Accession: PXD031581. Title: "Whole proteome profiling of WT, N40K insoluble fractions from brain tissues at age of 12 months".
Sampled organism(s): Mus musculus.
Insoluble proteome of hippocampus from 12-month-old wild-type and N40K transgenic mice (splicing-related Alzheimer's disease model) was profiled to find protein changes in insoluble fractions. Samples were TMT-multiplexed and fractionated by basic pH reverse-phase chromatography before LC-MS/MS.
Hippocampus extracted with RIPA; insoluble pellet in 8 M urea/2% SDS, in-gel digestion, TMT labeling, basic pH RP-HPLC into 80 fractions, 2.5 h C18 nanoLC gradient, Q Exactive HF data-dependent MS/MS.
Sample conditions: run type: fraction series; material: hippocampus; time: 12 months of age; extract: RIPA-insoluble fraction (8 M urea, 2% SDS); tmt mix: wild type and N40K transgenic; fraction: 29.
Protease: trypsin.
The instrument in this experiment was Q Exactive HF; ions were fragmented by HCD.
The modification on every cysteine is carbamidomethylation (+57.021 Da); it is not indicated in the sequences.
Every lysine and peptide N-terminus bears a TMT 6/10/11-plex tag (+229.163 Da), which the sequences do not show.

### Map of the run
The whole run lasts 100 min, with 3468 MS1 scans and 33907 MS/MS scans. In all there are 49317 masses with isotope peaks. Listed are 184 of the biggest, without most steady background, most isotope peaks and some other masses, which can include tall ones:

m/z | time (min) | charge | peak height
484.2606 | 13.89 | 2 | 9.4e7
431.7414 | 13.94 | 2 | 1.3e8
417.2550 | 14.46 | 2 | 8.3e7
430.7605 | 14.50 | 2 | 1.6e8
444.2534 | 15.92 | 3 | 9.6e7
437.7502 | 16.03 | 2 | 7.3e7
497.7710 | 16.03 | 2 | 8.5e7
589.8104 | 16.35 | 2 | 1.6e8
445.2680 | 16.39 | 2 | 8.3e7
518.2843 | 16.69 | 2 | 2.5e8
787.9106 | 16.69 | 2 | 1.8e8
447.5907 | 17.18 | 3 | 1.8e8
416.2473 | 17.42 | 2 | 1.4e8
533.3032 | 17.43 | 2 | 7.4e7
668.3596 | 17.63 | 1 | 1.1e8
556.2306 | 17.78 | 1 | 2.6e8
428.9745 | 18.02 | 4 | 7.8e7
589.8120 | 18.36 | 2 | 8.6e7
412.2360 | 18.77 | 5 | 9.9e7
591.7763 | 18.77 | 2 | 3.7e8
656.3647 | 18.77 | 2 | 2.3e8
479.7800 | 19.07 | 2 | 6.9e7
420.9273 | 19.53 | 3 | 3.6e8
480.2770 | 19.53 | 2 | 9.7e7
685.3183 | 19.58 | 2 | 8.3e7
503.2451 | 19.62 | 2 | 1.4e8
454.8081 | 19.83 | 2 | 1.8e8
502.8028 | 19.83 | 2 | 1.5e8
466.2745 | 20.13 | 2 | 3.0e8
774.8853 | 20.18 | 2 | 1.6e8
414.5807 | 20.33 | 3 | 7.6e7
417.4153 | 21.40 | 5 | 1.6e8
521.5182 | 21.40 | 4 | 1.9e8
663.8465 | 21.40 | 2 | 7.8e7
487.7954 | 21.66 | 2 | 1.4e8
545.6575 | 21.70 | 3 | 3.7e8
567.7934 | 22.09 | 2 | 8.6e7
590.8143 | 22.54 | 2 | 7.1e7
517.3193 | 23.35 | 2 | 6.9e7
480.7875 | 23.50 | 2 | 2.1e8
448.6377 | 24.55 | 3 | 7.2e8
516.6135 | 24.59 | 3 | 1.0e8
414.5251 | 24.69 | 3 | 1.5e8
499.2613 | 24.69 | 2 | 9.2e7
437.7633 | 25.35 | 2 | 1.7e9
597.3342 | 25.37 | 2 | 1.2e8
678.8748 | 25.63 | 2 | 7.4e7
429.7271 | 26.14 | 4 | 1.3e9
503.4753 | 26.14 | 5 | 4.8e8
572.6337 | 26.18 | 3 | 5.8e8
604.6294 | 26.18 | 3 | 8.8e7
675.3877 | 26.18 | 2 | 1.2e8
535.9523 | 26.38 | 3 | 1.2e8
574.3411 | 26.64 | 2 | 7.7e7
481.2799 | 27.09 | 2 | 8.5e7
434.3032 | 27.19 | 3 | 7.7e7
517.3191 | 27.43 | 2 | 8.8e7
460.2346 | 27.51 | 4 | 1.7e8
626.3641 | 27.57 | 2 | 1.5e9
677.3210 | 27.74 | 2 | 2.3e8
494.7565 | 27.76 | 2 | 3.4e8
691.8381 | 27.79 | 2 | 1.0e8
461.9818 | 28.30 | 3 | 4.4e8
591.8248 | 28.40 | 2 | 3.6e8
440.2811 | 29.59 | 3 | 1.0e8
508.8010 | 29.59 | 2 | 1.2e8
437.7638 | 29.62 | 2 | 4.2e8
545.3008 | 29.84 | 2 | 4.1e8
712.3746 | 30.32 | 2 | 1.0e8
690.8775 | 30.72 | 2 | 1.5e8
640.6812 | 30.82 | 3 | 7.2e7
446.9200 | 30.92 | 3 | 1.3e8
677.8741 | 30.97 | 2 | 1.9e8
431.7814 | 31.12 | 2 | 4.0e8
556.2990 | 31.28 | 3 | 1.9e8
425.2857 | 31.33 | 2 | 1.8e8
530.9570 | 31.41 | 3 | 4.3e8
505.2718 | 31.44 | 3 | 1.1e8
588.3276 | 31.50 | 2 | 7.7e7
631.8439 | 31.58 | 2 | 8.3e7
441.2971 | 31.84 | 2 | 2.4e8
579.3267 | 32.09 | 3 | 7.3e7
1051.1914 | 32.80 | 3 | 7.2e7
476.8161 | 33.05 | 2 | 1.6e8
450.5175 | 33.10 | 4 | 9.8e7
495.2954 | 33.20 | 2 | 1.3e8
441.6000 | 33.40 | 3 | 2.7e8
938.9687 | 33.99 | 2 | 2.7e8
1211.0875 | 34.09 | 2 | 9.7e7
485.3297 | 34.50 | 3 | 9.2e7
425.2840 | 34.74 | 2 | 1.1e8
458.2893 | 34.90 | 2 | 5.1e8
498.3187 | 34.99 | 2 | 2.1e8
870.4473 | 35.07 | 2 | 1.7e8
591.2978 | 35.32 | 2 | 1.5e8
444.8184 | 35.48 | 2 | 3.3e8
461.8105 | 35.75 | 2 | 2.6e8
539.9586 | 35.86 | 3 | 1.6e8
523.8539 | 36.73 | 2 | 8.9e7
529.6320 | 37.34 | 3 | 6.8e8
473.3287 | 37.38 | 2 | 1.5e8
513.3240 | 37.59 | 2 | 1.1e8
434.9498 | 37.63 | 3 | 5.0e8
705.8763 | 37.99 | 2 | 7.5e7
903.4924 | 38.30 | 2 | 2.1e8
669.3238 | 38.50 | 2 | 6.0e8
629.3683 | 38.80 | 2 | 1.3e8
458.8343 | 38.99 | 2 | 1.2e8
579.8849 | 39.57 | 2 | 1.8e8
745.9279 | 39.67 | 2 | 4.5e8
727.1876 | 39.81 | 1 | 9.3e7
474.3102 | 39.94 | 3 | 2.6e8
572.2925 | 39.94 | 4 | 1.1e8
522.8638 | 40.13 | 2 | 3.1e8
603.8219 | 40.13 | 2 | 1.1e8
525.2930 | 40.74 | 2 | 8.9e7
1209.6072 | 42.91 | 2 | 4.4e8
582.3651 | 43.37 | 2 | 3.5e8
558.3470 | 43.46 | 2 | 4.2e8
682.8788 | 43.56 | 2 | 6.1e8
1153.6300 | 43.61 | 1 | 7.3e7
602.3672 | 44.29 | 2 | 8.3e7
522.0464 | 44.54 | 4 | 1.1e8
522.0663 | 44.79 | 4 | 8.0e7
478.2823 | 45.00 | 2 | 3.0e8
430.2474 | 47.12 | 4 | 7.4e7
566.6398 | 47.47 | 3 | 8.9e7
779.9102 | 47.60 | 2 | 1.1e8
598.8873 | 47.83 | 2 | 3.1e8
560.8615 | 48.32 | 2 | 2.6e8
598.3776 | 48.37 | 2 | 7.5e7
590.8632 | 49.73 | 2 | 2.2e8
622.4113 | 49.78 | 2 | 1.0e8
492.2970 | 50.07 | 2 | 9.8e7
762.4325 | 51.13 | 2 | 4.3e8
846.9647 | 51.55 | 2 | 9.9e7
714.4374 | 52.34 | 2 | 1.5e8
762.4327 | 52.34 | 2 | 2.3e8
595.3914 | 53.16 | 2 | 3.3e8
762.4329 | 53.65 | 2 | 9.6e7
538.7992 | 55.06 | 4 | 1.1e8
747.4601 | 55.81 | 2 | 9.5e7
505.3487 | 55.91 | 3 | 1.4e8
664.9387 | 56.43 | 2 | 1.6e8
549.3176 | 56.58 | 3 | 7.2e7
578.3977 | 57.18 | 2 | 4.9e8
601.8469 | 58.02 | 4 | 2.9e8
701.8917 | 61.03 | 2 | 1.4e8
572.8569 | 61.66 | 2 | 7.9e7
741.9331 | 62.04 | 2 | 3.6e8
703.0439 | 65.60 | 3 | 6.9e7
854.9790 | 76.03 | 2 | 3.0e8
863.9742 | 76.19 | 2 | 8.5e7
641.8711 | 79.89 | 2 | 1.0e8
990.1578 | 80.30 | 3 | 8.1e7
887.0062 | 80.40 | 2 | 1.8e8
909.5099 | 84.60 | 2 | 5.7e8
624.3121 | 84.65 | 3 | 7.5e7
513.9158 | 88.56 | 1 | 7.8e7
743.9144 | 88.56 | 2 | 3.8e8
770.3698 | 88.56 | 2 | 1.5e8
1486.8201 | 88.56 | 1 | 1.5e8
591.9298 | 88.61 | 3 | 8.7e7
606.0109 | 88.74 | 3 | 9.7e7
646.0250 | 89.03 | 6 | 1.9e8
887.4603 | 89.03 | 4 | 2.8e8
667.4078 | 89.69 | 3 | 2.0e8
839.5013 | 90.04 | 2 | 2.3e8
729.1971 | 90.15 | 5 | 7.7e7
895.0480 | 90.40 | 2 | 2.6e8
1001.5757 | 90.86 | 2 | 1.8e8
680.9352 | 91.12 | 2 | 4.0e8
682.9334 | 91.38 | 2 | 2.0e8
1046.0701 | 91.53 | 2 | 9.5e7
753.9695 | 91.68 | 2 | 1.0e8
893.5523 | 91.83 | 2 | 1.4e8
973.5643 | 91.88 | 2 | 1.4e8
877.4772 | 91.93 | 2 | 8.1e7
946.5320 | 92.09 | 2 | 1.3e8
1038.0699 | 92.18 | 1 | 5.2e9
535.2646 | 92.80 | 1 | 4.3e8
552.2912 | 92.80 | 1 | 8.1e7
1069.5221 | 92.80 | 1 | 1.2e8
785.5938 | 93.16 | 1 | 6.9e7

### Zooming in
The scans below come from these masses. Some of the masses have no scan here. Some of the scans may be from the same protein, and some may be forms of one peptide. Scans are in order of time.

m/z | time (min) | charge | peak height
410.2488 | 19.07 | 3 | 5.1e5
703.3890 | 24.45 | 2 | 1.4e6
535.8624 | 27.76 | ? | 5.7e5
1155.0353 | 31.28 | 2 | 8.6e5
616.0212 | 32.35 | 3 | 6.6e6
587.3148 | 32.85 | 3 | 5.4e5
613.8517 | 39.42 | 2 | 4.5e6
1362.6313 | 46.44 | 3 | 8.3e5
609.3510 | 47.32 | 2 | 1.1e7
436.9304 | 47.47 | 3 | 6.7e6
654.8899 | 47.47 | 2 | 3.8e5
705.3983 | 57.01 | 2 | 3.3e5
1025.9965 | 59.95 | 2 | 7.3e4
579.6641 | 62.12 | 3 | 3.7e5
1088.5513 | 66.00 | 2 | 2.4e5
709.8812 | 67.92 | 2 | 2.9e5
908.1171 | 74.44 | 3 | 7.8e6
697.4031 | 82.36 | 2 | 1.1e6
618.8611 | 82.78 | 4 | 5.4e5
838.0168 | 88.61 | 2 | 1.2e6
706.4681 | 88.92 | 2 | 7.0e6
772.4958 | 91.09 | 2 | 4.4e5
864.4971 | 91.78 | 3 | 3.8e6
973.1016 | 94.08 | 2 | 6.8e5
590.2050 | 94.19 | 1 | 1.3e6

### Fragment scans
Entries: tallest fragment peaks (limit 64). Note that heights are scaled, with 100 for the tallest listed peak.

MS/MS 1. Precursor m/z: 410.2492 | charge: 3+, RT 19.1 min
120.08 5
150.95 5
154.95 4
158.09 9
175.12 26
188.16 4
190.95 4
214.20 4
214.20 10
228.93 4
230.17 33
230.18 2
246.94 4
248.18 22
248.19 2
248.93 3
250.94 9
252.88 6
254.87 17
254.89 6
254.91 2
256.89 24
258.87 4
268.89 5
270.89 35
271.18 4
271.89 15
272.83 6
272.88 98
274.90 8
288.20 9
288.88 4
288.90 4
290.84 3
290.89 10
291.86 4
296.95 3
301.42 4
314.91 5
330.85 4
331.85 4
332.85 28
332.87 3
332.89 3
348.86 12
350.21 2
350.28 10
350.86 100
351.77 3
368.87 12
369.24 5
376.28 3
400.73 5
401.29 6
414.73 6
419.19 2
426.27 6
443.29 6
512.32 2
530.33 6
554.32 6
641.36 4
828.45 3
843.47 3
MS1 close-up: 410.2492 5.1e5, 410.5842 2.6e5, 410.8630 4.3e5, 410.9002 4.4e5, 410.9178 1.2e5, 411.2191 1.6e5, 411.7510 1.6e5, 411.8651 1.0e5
Likeliest peptide: RGQQEILR (prob. 0.90)
Protein: Fibrillin-2 (Fbn2, Q61555)
Ion assignments:
230.17 cleaved tag
175.12 y1
158.09 y1-NH3
288.20 y2
401.29 y3
414.73 b5(2+)
443.29 b2
554.32 b3-NH3
426.27 b2-NH3
530.33 y4
271.18 y2-NH3
641.36 y5-NH3
843.47 y7
828.45 b5
350.21 b4(2+)
512.32 y4-H2O

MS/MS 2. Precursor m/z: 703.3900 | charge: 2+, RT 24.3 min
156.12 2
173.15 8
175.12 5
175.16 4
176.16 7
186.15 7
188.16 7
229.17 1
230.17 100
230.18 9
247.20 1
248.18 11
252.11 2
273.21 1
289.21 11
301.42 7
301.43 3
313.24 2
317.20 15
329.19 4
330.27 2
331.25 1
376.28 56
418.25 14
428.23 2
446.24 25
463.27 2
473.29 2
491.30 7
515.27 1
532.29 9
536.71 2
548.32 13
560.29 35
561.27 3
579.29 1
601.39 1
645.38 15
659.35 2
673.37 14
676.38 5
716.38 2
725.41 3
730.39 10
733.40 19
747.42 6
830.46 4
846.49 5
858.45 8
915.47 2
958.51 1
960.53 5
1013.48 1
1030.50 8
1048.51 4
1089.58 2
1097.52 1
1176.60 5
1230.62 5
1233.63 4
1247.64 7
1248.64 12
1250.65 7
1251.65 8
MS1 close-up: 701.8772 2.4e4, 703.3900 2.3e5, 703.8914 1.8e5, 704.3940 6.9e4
Likeliest peptide: SENLGQGDK (prob. 0.99)
Protein: Replication protein A 70 kDa DNA-binding subunit (Rpa1, Q8VEE4)
Ion assignments:
230.17 cleaved tag
376.28 y1
560.29 b3
446.24 b2
733.40 y5
645.38 a4
317.20 b1
418.25 a2
673.37 b4
548.32 y3
289.21 a1
730.39 b5
532.29 a3
1030.50 b8
858.45 b6
491.30 y2
676.38 y4
846.49 y6
960.53 y7
830.46 a6
1089.58 y8
473.29 y2-H2O
915.47 b7
428.23 b2-H2O
716.38 y5-NH3
659.35 y4-NH3
1013.48 b8-NH3

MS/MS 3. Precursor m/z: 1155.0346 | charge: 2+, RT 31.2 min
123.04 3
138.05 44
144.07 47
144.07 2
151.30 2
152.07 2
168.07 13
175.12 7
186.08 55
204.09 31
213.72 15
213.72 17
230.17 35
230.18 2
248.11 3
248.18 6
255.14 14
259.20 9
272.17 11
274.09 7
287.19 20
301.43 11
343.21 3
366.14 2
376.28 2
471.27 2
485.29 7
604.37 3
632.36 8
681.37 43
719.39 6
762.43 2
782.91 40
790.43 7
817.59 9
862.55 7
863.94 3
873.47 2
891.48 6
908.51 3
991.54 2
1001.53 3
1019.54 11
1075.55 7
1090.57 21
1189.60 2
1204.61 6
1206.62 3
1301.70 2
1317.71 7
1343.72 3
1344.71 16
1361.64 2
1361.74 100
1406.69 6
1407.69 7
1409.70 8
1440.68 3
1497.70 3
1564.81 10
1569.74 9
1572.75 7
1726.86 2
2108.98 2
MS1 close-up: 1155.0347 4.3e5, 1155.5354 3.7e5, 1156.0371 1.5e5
Likeliest peptide: GPTFSATQAPR with O-linked sugar of composition HexNAc1Hex1NeuAc2 (+947.323 Da); the site is not settled (prob. 0.90)
Protein: GDNF family receptor alpha-2 (Gfra2, O08842)
Ion assignments:
1361.74 Y0
186.08 ox HexNAc-H2O
144.07 ox HexNAc fragment
138.05 ox HexNAc fragment
681.37 Y0(2+)
782.91 Y1(2+)
230.17 cleaved tag
204.09 ox HexNAc
1090.57 b9
287.19 b1
255.14 y2-NH3
168.07 ox HexNAc-2H2O
1019.54 b8
272.17 y2
1564.81 Y1
259.20 a1
632.36 b4
790.43 b6
485.29 b3
175.12 y1
1075.55 y10
274.09 ox NeuAc-H2O
719.39 b5
891.48 b7
604.37 a4
1001.53 b8-H2O
343.21 y3
366.14 ox HexHexNAc
471.27 y4
873.47 b7-H2O
762.43 a6
991.54 a8

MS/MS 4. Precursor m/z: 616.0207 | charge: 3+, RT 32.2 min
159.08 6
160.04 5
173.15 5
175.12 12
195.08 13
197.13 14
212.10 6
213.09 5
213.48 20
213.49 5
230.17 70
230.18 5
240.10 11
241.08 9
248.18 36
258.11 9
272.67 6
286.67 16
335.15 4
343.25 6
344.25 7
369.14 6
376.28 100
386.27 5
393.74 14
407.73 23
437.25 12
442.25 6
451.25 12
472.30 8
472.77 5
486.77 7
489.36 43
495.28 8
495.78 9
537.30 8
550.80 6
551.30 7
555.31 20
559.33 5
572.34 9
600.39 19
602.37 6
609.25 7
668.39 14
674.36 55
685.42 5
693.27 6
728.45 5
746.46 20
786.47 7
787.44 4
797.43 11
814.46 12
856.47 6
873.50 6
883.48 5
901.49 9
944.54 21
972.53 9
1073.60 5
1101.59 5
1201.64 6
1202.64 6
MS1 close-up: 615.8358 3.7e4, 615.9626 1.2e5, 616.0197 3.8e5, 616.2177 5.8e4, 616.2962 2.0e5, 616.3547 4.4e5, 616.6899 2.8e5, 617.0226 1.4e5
Likeliest peptide: RGELESAQEQIK (prob. 0.99)
Protein: Centrosomal protein of 135 kDa (Cep135, Q6P5D4)
Ion assignments:
376.28 y1
230.17 cleaved tag
489.36 y2
407.73 b5(2+)
944.54 a7
555.31 b3-NH3
746.46 y4
600.39 y3-NH3
286.67 b3(2+)
668.39 b4-NH3
451.25 b6(2+)
814.46 b5
797.43 b5-NH3
240.10 internal QE-H2O
572.34 b3
972.53 b7
258.11 internal QE
901.49 b6
551.30 b8(2+) isotope
486.77 b7(2+)
786.47 a5
873.50 a6
442.25 b6-H2O(2+)
159.08 internal SA
550.80 b8(2+)
386.27 b1
883.48 b6-H2O
728.45 y4-H2O
685.42 b4

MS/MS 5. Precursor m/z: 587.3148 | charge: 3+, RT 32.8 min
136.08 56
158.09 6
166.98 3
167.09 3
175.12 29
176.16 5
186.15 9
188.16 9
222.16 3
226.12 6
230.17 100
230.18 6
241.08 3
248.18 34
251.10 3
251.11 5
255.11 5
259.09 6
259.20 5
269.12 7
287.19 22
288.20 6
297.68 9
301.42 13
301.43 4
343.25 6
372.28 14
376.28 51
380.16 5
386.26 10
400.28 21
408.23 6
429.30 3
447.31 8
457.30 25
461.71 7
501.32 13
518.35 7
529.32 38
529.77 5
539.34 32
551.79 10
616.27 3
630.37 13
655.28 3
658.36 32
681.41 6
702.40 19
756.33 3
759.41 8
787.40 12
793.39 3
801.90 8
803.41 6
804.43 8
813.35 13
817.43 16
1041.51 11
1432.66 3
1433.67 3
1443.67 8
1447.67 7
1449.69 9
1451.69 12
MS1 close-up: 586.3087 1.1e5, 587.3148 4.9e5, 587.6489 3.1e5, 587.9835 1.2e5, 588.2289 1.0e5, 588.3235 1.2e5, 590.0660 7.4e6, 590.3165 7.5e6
Likeliest peptide: GIEEERDYYK (prob. 0.99)
Protein: Centrosomal protein of 135 kDa (Cep135, Q6P5D4)
Ion assignments:
230.17 cleaved tag
136.08 imm(Y)
376.28 y1
529.32 b3
539.34 y2
658.36 b4
287.19 b1
400.28 b2
702.40 y3
817.43 y4
372.28 a2
630.37 a4
501.32 a3
787.40 b5
1041.51 b7-NH3
551.79 y6(2+)
759.41 a5
259.09 internal EE
529.77 b7(2+)
259.20 a1
241.08 internal EE-H2O

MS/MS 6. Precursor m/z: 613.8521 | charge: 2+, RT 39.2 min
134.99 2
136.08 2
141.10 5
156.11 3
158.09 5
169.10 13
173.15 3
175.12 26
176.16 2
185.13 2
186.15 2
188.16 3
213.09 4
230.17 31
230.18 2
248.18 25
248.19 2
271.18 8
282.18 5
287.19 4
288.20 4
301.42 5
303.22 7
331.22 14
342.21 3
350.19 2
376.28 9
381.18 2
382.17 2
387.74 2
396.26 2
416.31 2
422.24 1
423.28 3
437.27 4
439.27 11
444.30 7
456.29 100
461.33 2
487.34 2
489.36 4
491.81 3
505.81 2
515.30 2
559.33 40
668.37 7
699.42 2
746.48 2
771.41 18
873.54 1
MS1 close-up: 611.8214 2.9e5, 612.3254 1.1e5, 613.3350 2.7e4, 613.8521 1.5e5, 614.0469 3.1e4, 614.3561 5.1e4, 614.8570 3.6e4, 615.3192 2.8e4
Likeliest peptide: TLDPDPAIR (prob. 0.99)
Protein: Exportin-2 (Cse1l, Q9ERK4)
Ion assignments:
456.29 y4
559.33 b3
230.17 cleaved tag
175.12 y1
771.41 b5
331.22 b1
169.10 internal PA
439.27 y4-NH3
271.18 y2-NH3
444.30 b2
668.37 y6
303.22 a1
158.09 y1-NH3
282.18 internal PAI
141.10 internal PA-CO
213.09 internal DP
288.20 y2
342.21 y3-NH3
416.31 a2
381.18 internal PDPA
185.13 internal AI

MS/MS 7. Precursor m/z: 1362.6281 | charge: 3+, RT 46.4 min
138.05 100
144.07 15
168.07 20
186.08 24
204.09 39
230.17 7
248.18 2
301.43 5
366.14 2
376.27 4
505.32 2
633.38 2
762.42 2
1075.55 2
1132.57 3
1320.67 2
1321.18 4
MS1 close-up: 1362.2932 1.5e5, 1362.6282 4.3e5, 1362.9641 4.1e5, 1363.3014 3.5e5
Likeliest peptide: no confident match

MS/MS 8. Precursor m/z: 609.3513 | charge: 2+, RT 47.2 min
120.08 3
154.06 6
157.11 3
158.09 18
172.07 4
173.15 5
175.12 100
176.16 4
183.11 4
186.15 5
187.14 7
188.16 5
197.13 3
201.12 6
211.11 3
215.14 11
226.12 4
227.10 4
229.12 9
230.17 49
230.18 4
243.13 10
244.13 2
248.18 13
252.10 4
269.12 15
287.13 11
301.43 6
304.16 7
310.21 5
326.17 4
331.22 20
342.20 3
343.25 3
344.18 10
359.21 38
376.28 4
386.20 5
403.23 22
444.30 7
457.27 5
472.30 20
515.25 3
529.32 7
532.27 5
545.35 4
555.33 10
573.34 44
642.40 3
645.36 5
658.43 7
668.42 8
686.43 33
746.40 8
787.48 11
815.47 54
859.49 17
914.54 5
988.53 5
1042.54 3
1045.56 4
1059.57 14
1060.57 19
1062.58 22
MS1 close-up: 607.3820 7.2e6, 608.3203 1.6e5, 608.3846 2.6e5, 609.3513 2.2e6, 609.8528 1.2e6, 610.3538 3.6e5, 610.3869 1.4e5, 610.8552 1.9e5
Likeliest peptide: ELTLEVER (prob. 0.99)
Protein: Centrosomal protein of 135 kDa (Cep135, Q6P5D4)
Ion assignments:
175.12 y1
815.47 b5
230.17 cleaved tag
573.34 b3
359.21 b1
686.43 b4
403.23 y3
472.30 b2
331.22 a1
158.09 y1-NH3
859.49 y7
215.14 internal LT
287.13 y2-NH3
787.48 a5
555.33 b3-H2O
243.13 internal LE
344.18 internal TLE
229.12 internal EV
746.40 y6
668.42 b4-H2O
444.30 a2
304.16 y2
658.43 a4
187.14 internal LT-CO
201.12 internal EV-CO
386.20 y3-NH3
914.54 b6
457.27 internal LTLE
645.36 y5
532.27 y4
545.35 a3
326.17 internal TLE-H2O
197.13 internal LT-H2O
157.11 y1-H2O
211.11 internal EV-H2O
342.20 internal LEV
515.25 y4-NH3

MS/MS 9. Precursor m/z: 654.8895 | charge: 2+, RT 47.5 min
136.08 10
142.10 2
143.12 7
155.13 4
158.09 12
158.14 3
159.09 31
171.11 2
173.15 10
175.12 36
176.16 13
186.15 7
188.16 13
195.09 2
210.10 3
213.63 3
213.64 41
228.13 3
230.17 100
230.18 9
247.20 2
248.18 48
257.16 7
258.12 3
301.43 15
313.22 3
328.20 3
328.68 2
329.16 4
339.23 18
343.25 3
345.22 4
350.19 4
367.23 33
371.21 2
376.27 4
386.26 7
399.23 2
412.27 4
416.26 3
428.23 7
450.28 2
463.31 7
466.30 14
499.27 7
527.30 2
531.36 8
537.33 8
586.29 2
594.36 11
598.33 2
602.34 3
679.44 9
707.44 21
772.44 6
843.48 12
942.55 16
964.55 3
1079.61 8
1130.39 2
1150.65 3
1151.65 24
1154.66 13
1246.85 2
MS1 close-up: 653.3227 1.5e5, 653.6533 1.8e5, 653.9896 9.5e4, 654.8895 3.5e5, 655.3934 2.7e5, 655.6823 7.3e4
Likeliest peptide: HVAGLWAAVR (prob. 0.99)
Protein: EMILIN-1 (Emilin1, Q99K41)
Ion assignments:
230.17 cleaved tag
175.12 y1
367.23 b1
159.09 imm(W)
707.44 b5
339.23 a1
942.55 y9
466.30 b2
158.09 y1-NH3
843.48 y8
594.36 b4
679.44 a5
537.33 b3
428.23 internal AGLW
257.16 y2-NH3
772.44 y7
345.22 y3
329.16 internal WAA
328.20 y3-NH3
416.26 y4
602.34 y5
228.13 internal VAG
964.55 b7
371.21 internal LWA
399.23 y4-NH3

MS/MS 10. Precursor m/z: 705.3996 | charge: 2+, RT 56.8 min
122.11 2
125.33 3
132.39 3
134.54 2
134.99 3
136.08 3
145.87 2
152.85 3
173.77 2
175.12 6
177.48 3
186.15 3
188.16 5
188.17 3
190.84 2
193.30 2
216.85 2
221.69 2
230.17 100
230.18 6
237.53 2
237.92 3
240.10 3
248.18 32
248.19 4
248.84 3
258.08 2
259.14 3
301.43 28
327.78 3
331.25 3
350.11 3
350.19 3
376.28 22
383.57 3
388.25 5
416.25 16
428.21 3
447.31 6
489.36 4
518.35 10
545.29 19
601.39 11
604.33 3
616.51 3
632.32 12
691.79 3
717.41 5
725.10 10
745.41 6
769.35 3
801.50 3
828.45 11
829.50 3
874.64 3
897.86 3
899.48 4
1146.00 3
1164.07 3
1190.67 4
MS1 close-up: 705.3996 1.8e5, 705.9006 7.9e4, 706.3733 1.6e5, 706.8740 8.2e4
Likeliest peptide: WESLM(ox)AAK (prob. 0.99)
Protein: Centrosomal protein of 135 kDa (Cep135, Q6P5D4)
Ion assignments:
230.17 cleaved tag
376.28 y1
545.29 b2
416.25 b1
632.32 b3
601.39 y4-CH4SO
828.45 b5-CH4SO
518.35 y3
447.31 y2
745.41 b4
717.41 a4
388.25 a1
899.48 b6-CH4SO
604.33 a3
801.50 y6-CH4SO

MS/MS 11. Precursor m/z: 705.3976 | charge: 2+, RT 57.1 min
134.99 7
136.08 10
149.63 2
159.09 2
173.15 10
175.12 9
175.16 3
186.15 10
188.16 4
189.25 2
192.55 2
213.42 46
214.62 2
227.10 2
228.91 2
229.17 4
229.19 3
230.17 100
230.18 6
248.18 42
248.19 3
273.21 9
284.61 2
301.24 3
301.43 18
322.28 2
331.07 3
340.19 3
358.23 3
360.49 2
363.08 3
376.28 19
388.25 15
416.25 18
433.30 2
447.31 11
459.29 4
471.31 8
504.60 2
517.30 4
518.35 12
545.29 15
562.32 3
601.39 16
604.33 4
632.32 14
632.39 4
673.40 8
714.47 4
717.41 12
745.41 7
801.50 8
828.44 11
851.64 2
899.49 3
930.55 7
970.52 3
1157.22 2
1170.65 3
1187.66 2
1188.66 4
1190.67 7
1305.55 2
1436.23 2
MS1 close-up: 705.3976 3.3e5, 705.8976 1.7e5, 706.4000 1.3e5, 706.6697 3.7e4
The same precursor as scan 10 and at about the same time. Shared peaks include that scan's b1, b2, b3, b4, y1, y2 and y3.
Likeliest peptide: WESLM(ox)AAK (prob. 0.99)
Protein: Centrosomal protein of 135 kDa (Cep135, Q6P5D4)
Ion assignments:
230.17 cleaved tag
376.28 y1
416.25 b1
601.39 y4-CH4SO
545.29 b2
388.25 a1
632.32 b3
518.35 y3
717.41 a4
828.44 b5-CH4SO
447.31 y2
673.40 precursor-CH4SO(2+)
801.50 y6-CH4SO
745.41 b4
930.55 y7-CH4SO
714.47 y5-CH4SO
604.33 a3
517.30 a2
899.49 b6-CH4SO
970.52 b7-CH4SO
159.09 imm(W)

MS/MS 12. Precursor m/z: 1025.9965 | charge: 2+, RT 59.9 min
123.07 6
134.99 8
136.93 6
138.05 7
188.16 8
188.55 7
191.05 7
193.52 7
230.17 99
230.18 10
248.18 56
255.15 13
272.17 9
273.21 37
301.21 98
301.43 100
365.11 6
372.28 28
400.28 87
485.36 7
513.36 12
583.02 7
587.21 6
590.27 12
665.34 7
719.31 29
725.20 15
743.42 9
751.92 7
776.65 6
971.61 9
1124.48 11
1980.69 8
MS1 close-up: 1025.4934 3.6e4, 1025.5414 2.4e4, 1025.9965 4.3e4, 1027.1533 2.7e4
Likeliest peptide: AVLPSDDFAADESCAPR picked at isotope +1 (prob. 0.90)
Protein: KICSTOR complex protein SZT2 (Szt2, A2A9C3)
Ion assignments:
230.17 cleaved tag
301.21 b1
400.28 b2
273.21 a1
719.31 y6
372.28 a2
255.15 y2-NH3
590.27 y5
513.36 b3
272.17 y2
485.36 a3

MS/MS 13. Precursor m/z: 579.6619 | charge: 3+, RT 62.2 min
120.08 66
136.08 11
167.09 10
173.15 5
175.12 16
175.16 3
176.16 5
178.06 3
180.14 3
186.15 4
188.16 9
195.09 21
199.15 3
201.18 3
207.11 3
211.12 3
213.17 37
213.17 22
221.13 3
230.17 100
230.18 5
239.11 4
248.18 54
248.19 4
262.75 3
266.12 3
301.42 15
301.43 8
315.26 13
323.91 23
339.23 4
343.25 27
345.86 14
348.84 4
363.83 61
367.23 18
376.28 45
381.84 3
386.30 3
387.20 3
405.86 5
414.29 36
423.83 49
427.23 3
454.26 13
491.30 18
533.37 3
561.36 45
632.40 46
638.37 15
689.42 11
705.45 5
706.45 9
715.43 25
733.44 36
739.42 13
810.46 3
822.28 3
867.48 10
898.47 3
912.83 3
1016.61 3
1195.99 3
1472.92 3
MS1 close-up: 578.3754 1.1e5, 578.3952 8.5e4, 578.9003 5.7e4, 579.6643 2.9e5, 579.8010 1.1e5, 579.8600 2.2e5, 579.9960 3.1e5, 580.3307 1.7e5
Likeliest peptide: LAFATHGATFDK (prob. 0.99)
Protein: Disks large homolog 5 (Dlg5, E9Q9R9)
Ion assignments:
230.17 cleaved tag
120.08 imm(F)
632.40 b4
561.36 b3
376.28 y1
733.44 b5
414.29 b2
343.25 b1
715.43 b5-H2O
195.09 internal HG
491.30 y2
638.37 y3
315.26 a1
739.42 y4
867.48 y6
167.09 internal HG-CO
705.45 a5
239.11 internal TH
211.12 internal TH-CO
386.30 a2
533.37 a3
810.46 y5
266.12 internal HGA

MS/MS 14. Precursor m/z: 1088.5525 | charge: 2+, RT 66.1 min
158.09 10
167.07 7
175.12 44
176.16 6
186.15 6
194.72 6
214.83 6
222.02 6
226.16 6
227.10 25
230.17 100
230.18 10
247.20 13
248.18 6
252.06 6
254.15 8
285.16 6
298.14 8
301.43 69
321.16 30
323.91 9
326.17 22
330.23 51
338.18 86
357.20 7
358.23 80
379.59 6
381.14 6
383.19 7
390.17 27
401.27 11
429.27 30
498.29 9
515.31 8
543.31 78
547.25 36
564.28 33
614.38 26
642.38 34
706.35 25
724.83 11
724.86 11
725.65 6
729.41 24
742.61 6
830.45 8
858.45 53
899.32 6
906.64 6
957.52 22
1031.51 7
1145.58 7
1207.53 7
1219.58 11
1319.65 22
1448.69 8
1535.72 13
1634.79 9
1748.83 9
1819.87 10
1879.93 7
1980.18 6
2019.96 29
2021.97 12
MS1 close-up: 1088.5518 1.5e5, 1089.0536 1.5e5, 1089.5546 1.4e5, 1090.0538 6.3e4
Likeliest peptide: QANVSEVMGPVEAAPEYR (prob. 0.99)
Protein: U4/U6 small nuclear ribonucleoprotein Prp31 (Prpf31, Q8CCF0)
Ion assignments:
230.17 cleaved tag
338.18 y2
358.23 b1
543.31 b3
858.45 b6
330.23 a1
175.12 y1
547.25 y4-NH3
642.38 b4
564.28 y4
429.27 b2
321.16 y2-NH3
390.17 internal PEY
614.38 a4
227.10 internal PE
706.35 y6
729.41 b5
957.52 b7
326.17 internal PVE
1219.58 y11
401.27 a2
158.09 y1-NH3
830.45 a6
298.14 internal APE
515.31 a3
254.15 internal GPV
383.19 internal GPVE
1031.51 y9
1145.58 b9
285.16 internal ANV

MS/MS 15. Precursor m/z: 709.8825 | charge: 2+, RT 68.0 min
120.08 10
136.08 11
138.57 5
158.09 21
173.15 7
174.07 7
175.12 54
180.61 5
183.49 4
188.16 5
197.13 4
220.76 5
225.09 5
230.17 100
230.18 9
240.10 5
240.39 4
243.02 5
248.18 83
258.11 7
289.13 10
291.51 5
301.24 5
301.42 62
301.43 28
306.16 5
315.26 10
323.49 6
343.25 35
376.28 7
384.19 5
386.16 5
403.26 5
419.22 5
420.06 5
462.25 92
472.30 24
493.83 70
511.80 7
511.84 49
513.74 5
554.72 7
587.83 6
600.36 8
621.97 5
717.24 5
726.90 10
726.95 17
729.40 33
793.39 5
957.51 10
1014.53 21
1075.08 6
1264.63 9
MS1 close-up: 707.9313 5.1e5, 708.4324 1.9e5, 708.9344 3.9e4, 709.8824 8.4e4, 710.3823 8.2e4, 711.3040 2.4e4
Likeliest peptide: LEQEIDGVMR (prob. 0.99)
Protein: Voltage-dependent calcium channel subunit alpha-2/delta-2 (Cacna2d2, Q6PHS9)
Ion assignments:
230.17 cleaved tag
462.25 y4
175.12 y1
343.25 b1
729.40 b4
472.30 b2
158.09 y1-NH3
1014.53 b7
315.26 a1
289.13 y2-NH3
957.51 b6
600.36 b3
306.16 y2

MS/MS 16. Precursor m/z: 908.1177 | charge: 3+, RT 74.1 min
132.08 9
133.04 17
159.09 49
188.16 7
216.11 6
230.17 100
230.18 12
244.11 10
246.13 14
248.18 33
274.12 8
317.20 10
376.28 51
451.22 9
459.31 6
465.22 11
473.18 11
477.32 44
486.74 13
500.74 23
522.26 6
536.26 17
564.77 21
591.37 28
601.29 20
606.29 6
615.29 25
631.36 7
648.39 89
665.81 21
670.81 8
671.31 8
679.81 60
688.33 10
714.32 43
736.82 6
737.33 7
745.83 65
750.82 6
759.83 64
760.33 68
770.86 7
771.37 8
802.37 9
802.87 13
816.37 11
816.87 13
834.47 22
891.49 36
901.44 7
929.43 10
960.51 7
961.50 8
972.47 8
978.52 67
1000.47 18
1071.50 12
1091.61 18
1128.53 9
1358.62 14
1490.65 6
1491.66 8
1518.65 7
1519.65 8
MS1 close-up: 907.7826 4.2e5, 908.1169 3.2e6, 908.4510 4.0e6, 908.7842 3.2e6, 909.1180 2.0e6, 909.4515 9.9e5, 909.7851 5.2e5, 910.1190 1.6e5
Likeliest peptide: MIM(ox)MFTDGGEDRVQDVFEK (prob. 0.25) / MIMM(ox)FTDGGEDRVQDVFEK (prob. 0.20) / M(ox)IMMFTDGGEDRVQDVFEK (prob. 0.15) / WSSHGESM(ox)GSVTFSAEYRTK picked at isotope +1 (prob. 0.15)
Protein: Voltage-dependent calcium channel subunit alpha-2/delta-2 (Cacna2d2, Q6PHS9), if the peptide is right
Ion assignments for the first candidate:
230.17 cleaved tag
376.28 y1
1000.47 b6
1358.62 b10

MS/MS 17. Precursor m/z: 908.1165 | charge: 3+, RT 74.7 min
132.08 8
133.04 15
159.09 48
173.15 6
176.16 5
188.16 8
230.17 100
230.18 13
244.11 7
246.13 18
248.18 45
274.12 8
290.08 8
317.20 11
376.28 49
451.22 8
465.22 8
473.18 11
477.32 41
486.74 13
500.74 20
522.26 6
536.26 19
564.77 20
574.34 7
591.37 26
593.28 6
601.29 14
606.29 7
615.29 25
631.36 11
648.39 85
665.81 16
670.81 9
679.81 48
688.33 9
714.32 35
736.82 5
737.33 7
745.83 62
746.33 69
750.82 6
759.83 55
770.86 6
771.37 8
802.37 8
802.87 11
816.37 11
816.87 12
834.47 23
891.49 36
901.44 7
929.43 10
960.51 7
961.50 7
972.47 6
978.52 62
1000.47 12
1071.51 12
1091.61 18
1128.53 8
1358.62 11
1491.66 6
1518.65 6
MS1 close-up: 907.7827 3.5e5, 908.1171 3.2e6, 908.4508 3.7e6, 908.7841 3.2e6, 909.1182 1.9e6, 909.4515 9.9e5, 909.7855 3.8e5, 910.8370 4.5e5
Likeliest peptide: MIM(ox)MFTDGGEDRVQDVFEK (prob. 0.25) / MIMM(ox)FTDGGEDRVQDVFEK (prob. 0.20) / M(ox)IMMFTDGGEDRVQDVFEK (prob. 0.15) / WSSHGESM(ox)GSVTFSAEYRTK picked at isotope +1 (prob. 0.15)
Protein: Voltage-dependent calcium channel subunit alpha-2/delta-2 (Cacna2d2, Q6PHS9), if the peptide is right
Ion assignments for the first candidate:
230.17 cleaved tag
376.28 y1
1000.47 b6
1358.62 b10

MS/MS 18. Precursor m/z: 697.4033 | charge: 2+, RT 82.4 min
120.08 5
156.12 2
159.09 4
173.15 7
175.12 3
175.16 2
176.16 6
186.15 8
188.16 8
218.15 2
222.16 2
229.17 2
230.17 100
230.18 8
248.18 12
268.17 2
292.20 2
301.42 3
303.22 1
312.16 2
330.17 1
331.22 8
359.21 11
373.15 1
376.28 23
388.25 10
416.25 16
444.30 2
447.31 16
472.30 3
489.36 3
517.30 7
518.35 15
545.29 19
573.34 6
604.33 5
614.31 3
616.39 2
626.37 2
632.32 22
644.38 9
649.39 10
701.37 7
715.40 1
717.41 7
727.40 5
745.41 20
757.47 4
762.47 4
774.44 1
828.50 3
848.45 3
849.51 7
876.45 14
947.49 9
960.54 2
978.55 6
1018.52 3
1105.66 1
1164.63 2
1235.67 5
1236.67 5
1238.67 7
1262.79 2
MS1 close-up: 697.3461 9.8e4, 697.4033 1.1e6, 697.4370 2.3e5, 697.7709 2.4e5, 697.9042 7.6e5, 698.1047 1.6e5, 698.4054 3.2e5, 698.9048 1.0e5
Compared with scan 11, this peptide measures about 15.99 Da lighter. The peaks in common include scan 11's b1, b2, b3, b4, y1, y2 and y3.
Likeliest peptide: WESLMAAK (prob. 0.99)
Protein: Centrosomal protein of 135 kDa (Cep135, Q6P5D4)
Ion assignments:
230.17 cleaved tag
376.28 y1
632.32 b3
745.41 b4
545.29 b2
447.31 y2
416.25 b1
518.35 y3
876.45 b5
649.39 y4
388.25 a1
947.49 b6
849.51 y6
717.41 a4
517.30 a2
978.55 y7
604.33 a3
727.40 b4-H2O
762.47 y5
159.09 imm(W)
1018.52 b7
848.45 a5
614.31 b3-H2O
312.16 internal ESL-H2O
960.54 y7-H2O
330.17 internal ESL
Likely also present: EITALAPSTMKIK, charge 3, m/z 697.44; its peaks: b2 472.30, y2 489.36, b3 573.34, b4 644.38, b5 757.47, b6 828.50, y7 1262.79

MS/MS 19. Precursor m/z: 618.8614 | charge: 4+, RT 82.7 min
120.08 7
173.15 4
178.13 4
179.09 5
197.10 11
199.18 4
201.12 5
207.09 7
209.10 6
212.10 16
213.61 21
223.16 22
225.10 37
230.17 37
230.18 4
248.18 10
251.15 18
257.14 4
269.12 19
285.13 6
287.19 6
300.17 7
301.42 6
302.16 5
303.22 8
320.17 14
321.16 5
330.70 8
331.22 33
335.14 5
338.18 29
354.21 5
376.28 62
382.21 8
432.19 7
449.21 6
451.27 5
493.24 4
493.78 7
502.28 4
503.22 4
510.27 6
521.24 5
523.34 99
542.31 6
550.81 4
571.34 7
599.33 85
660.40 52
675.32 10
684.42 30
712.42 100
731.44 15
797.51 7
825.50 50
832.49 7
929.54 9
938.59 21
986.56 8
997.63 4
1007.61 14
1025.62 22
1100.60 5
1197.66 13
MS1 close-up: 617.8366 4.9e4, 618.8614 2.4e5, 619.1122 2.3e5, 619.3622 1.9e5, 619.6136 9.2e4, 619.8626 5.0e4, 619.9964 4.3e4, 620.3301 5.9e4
Likeliest peptide: TPNGLILSHLPNGPTAHFK (prob. 0.99)
Protein: Ribosome production factor 1 (Rpf1, Q7TND5)
Ion assignments:
712.42 b5
523.34 y2
599.33 b4
376.28 y1
660.40 y3
825.50 b6
230.17 cleaved tag
225.10 internal SH
331.22 b1
684.42 a5
338.18 internal LSH
223.16 internal HL-CO
1025.62 b8
938.59 b7
269.12 internal PNG
251.15 internal HL
212.10 internal PN
731.44 y4
320.17 internal LSH-H2O
1007.61 b8-H2O
1197.66 y9
197.10 internal SH-CO
929.54 y6
986.56 y7
382.21 internal PNGL
303.22 a1
330.70 y3(2+)
797.51 a6
493.78 y7(2+)
832.49 y5
120.08 imm(F)
207.09 internal SH-H2O
571.34 a4
285.13 internal HF
209.10 internal AH
542.31 b3
1100.60 y8
451.27 internal ILSH
201.12 internal LS
997.63 a8
257.14 internal HF-CO
550.81 y8(2+)

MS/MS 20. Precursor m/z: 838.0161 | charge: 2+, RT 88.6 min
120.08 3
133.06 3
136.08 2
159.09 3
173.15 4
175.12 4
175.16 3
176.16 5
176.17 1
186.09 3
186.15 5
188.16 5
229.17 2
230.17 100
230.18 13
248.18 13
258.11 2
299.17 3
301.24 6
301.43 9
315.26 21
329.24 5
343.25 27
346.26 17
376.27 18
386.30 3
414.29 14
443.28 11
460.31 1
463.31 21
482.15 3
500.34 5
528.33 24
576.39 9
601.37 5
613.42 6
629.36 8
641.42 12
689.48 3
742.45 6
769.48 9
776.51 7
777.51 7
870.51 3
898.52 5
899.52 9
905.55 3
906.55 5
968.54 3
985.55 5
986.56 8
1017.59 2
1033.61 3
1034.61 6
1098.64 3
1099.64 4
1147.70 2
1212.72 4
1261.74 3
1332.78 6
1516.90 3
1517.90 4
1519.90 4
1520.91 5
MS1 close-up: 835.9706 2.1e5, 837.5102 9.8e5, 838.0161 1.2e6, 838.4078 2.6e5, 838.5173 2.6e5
Likeliest peptide: IANLQESLLSK picked at isotope +1 (prob. 0.99)
Protein: Centrosomal protein of 135 kDa (Cep135, Q6P5D4)
Ion assignments:
230.17 cleaved tag
343.25 b1
528.33 b3
463.31 y2
315.26 a1
376.27 y1
414.29 b2
641.42 b4
576.39 y3
769.48 b5
899.52 b6 isotope
986.56 b7 isotope
777.51 y5 isotope
776.51 y5
613.42 a4
1034.61 y7 isotope
898.52 b6
500.34 a3
985.55 b7
906.55 y6 isotope
1099.64 b8 isotope
689.48 y4
905.55 y6
299.17 internal ANL
1098.64 b8
386.30 a2
1033.61 y7

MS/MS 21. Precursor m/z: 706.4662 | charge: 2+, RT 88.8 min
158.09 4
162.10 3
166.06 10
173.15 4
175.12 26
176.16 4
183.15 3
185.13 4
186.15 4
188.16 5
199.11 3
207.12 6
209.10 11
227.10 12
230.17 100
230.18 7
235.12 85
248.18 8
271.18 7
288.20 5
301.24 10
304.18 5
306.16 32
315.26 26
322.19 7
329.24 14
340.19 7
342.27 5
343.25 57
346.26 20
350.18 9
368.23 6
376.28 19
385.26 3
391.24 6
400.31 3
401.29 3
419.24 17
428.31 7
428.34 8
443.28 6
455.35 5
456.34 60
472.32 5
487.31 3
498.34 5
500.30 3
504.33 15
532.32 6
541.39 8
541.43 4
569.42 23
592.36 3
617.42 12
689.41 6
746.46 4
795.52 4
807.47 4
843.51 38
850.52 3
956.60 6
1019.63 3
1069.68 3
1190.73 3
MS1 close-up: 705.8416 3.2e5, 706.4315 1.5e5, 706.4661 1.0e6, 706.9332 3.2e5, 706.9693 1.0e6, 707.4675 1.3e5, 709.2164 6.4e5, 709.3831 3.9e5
Likeliest peptide: IIIPEIQK (prob. 0.99)
Protein: Exportin-2 (Cse1l, Q9ERK4)
Ion assignments:
230.17 cleaved tag
456.34 b2
343.25 b1
843.51 y5
315.26 a1
569.42 b3
376.28 y1
504.33 y2
617.42 y3
428.34 a2
340.19 internal IPE
956.60 y6
541.43 a3
746.46 y4
795.52 b5
487.31 y2-NH3
1019.63 b7-NH3
1069.68 y7

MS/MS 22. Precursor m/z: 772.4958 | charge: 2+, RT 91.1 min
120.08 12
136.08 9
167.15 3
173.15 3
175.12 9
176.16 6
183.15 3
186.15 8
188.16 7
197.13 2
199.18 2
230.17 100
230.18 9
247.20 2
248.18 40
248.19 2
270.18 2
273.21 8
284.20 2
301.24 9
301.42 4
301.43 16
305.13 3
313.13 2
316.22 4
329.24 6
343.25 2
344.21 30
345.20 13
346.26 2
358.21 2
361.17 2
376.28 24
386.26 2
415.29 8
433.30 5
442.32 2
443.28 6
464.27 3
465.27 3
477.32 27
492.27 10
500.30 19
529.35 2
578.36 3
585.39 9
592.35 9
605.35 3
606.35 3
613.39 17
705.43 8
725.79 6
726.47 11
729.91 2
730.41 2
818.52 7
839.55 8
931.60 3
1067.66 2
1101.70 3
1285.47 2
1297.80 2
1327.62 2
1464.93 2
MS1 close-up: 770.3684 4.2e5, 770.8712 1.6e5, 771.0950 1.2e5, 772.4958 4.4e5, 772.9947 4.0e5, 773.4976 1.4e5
Likeliest peptide: NVGLLLIDTK (prob. 0.99)
Protein: Dynein, axonemal, heavy chain 6 (Dnah6, E9Q0B6)
Ion assignments:
230.17 cleaved tag
344.21 b1
477.32 y2
376.28 y1
500.30 b3
613.39 b4
726.47 b5
585.39 a4
592.35 y3
705.43 y4
839.55 b6
415.29 a2
818.52 y5
443.28 b2
316.22 a1
1101.70 y8
931.60 y6
284.20 internal GLL
1067.66 b8
270.18 internal VGL

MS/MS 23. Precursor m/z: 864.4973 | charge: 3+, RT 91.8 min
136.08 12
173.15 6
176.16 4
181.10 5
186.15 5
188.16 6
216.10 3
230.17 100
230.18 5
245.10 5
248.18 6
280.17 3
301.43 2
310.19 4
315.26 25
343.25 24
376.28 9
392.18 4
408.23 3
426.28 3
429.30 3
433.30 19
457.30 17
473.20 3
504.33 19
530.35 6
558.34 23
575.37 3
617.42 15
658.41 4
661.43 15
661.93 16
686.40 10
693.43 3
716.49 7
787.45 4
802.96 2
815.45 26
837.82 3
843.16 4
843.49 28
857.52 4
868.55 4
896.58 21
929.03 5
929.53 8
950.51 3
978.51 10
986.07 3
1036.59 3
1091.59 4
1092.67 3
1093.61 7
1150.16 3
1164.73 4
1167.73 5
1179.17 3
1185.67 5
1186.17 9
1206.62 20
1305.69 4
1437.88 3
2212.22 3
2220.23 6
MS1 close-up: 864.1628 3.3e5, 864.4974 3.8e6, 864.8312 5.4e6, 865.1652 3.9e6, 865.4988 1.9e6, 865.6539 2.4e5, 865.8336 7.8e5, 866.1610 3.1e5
Likeliest peptide: INTQEYLDVLGRPM(ox)VLAGK (prob. 0.99)
Protein: Voltage-dependent calcium channel subunit alpha-2/delta-2 (Cacna2d2, Q6PHS9)
Ion assignments:
230.17 cleaved tag
815.45 b5
315.26 a1
343.25 b1
558.34 b3
896.58 y7-CH4SO
1206.62 b8
504.33 y3
433.30 y2
457.30 b2
661.93 y11-CH4SO(2+) isotope
661.43 y11-CH4SO(2+)
617.42 y4
136.08 imm(Y)
686.40 b4
978.51 b6
376.28 y1
716.49 y5
530.35 a3
245.10 internal PM(ox)
1091.59 b7
1305.69 b9
392.18 internal YLD
843.16 precursor-CH4SO(3+)
658.41 a4
787.45 a5
950.51 a6
426.28 internal VLGR
429.30 a2
473.20 internal NTQE
693.43 y11(2+)
216.10 internal NT

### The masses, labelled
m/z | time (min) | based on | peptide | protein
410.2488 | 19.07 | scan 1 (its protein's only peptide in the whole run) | RGQQEILR | Fbn2 (rests on one peptide)
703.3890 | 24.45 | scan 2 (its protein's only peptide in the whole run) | SENLGQGDK | Rpa1 (rests on one peptide)
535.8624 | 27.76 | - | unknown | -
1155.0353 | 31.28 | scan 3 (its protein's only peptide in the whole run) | GPTFSATQAPR and O-linked sugar of composition HexNAc1Hex1NeuAc2 (+947.323 Da), position not fixed by the fragments | Gfra2 (rests on one peptide)
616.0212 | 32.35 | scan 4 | RGELESAQEQIK | Cep135
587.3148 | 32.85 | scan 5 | GIEEERDYYK | Cep135
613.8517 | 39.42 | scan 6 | TLDPDPAIR | Cse1l
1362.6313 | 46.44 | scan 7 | unknown | -
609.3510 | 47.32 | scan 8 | ELTLEVER | Cep135
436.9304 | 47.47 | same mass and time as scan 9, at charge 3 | HVAGLWAAVR | Emilin1
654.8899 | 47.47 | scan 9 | HVAGLWAAVR | Emilin1
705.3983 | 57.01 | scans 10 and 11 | WESLM(ox)AAK | Cep135
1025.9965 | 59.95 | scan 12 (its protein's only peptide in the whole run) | AVLPSDDFAADESCAPR picked at isotope +1 | Szt2 (rests on one peptide)
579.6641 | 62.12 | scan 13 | LAFATHGATFDK | Dlg5
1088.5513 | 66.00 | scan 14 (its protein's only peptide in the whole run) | QANVSEVMGPVEAAPEYR | Prpf31 (rests on one peptide)
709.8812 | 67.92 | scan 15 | LEQEIDGVMR | Cacna2d2
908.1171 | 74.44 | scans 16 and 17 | MIM(ox)MFTDGGEDRVQDVFEK (only a guess) | Cacna2d2, if the peptide is right
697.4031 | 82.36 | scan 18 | WESLMAAK | Cep135
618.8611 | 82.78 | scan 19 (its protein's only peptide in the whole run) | TPNGLILSHLPNGPTAHFK | Rpf1 (rests on one peptide)
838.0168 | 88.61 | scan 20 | IANLQESLLSK picked at isotope +1 | Cep135
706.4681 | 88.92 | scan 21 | IIIPEIQK | Cse1l
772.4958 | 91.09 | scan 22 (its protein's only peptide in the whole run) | NVGLLLIDTK | Dnah6 (rests on one peptide)
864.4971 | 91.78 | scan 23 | INTQEYLDVLGRPM(ox)VLAGK | Cacna2d2
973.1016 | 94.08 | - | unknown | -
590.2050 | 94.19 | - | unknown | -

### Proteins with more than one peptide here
- Scans 4, 5, 8, 10, 11, 18 and 20: 5 peptides of Centrosomal protein of 135 kDa (Cep135, Q6P5D4). These scans cover residues 419-426, 449-458, 691-702, 750-760 and 865-872 of its 1140 residues.
- Scans 6 and 21: 2 peptides of Exportin-2 (Cse1l, Q9ERK4). These scans cover residues 18-26 and 825-832 of its 971 residues.
- Scans 15 and 23: 2 peptides of Voltage-dependent calcium channel subunit alpha-2/delta-2 (Cacna2d2, Q6PHS9). These scans cover residues 80-89 and 463-481 of its 1154 residues. Scans 16 and 17 may belong here too.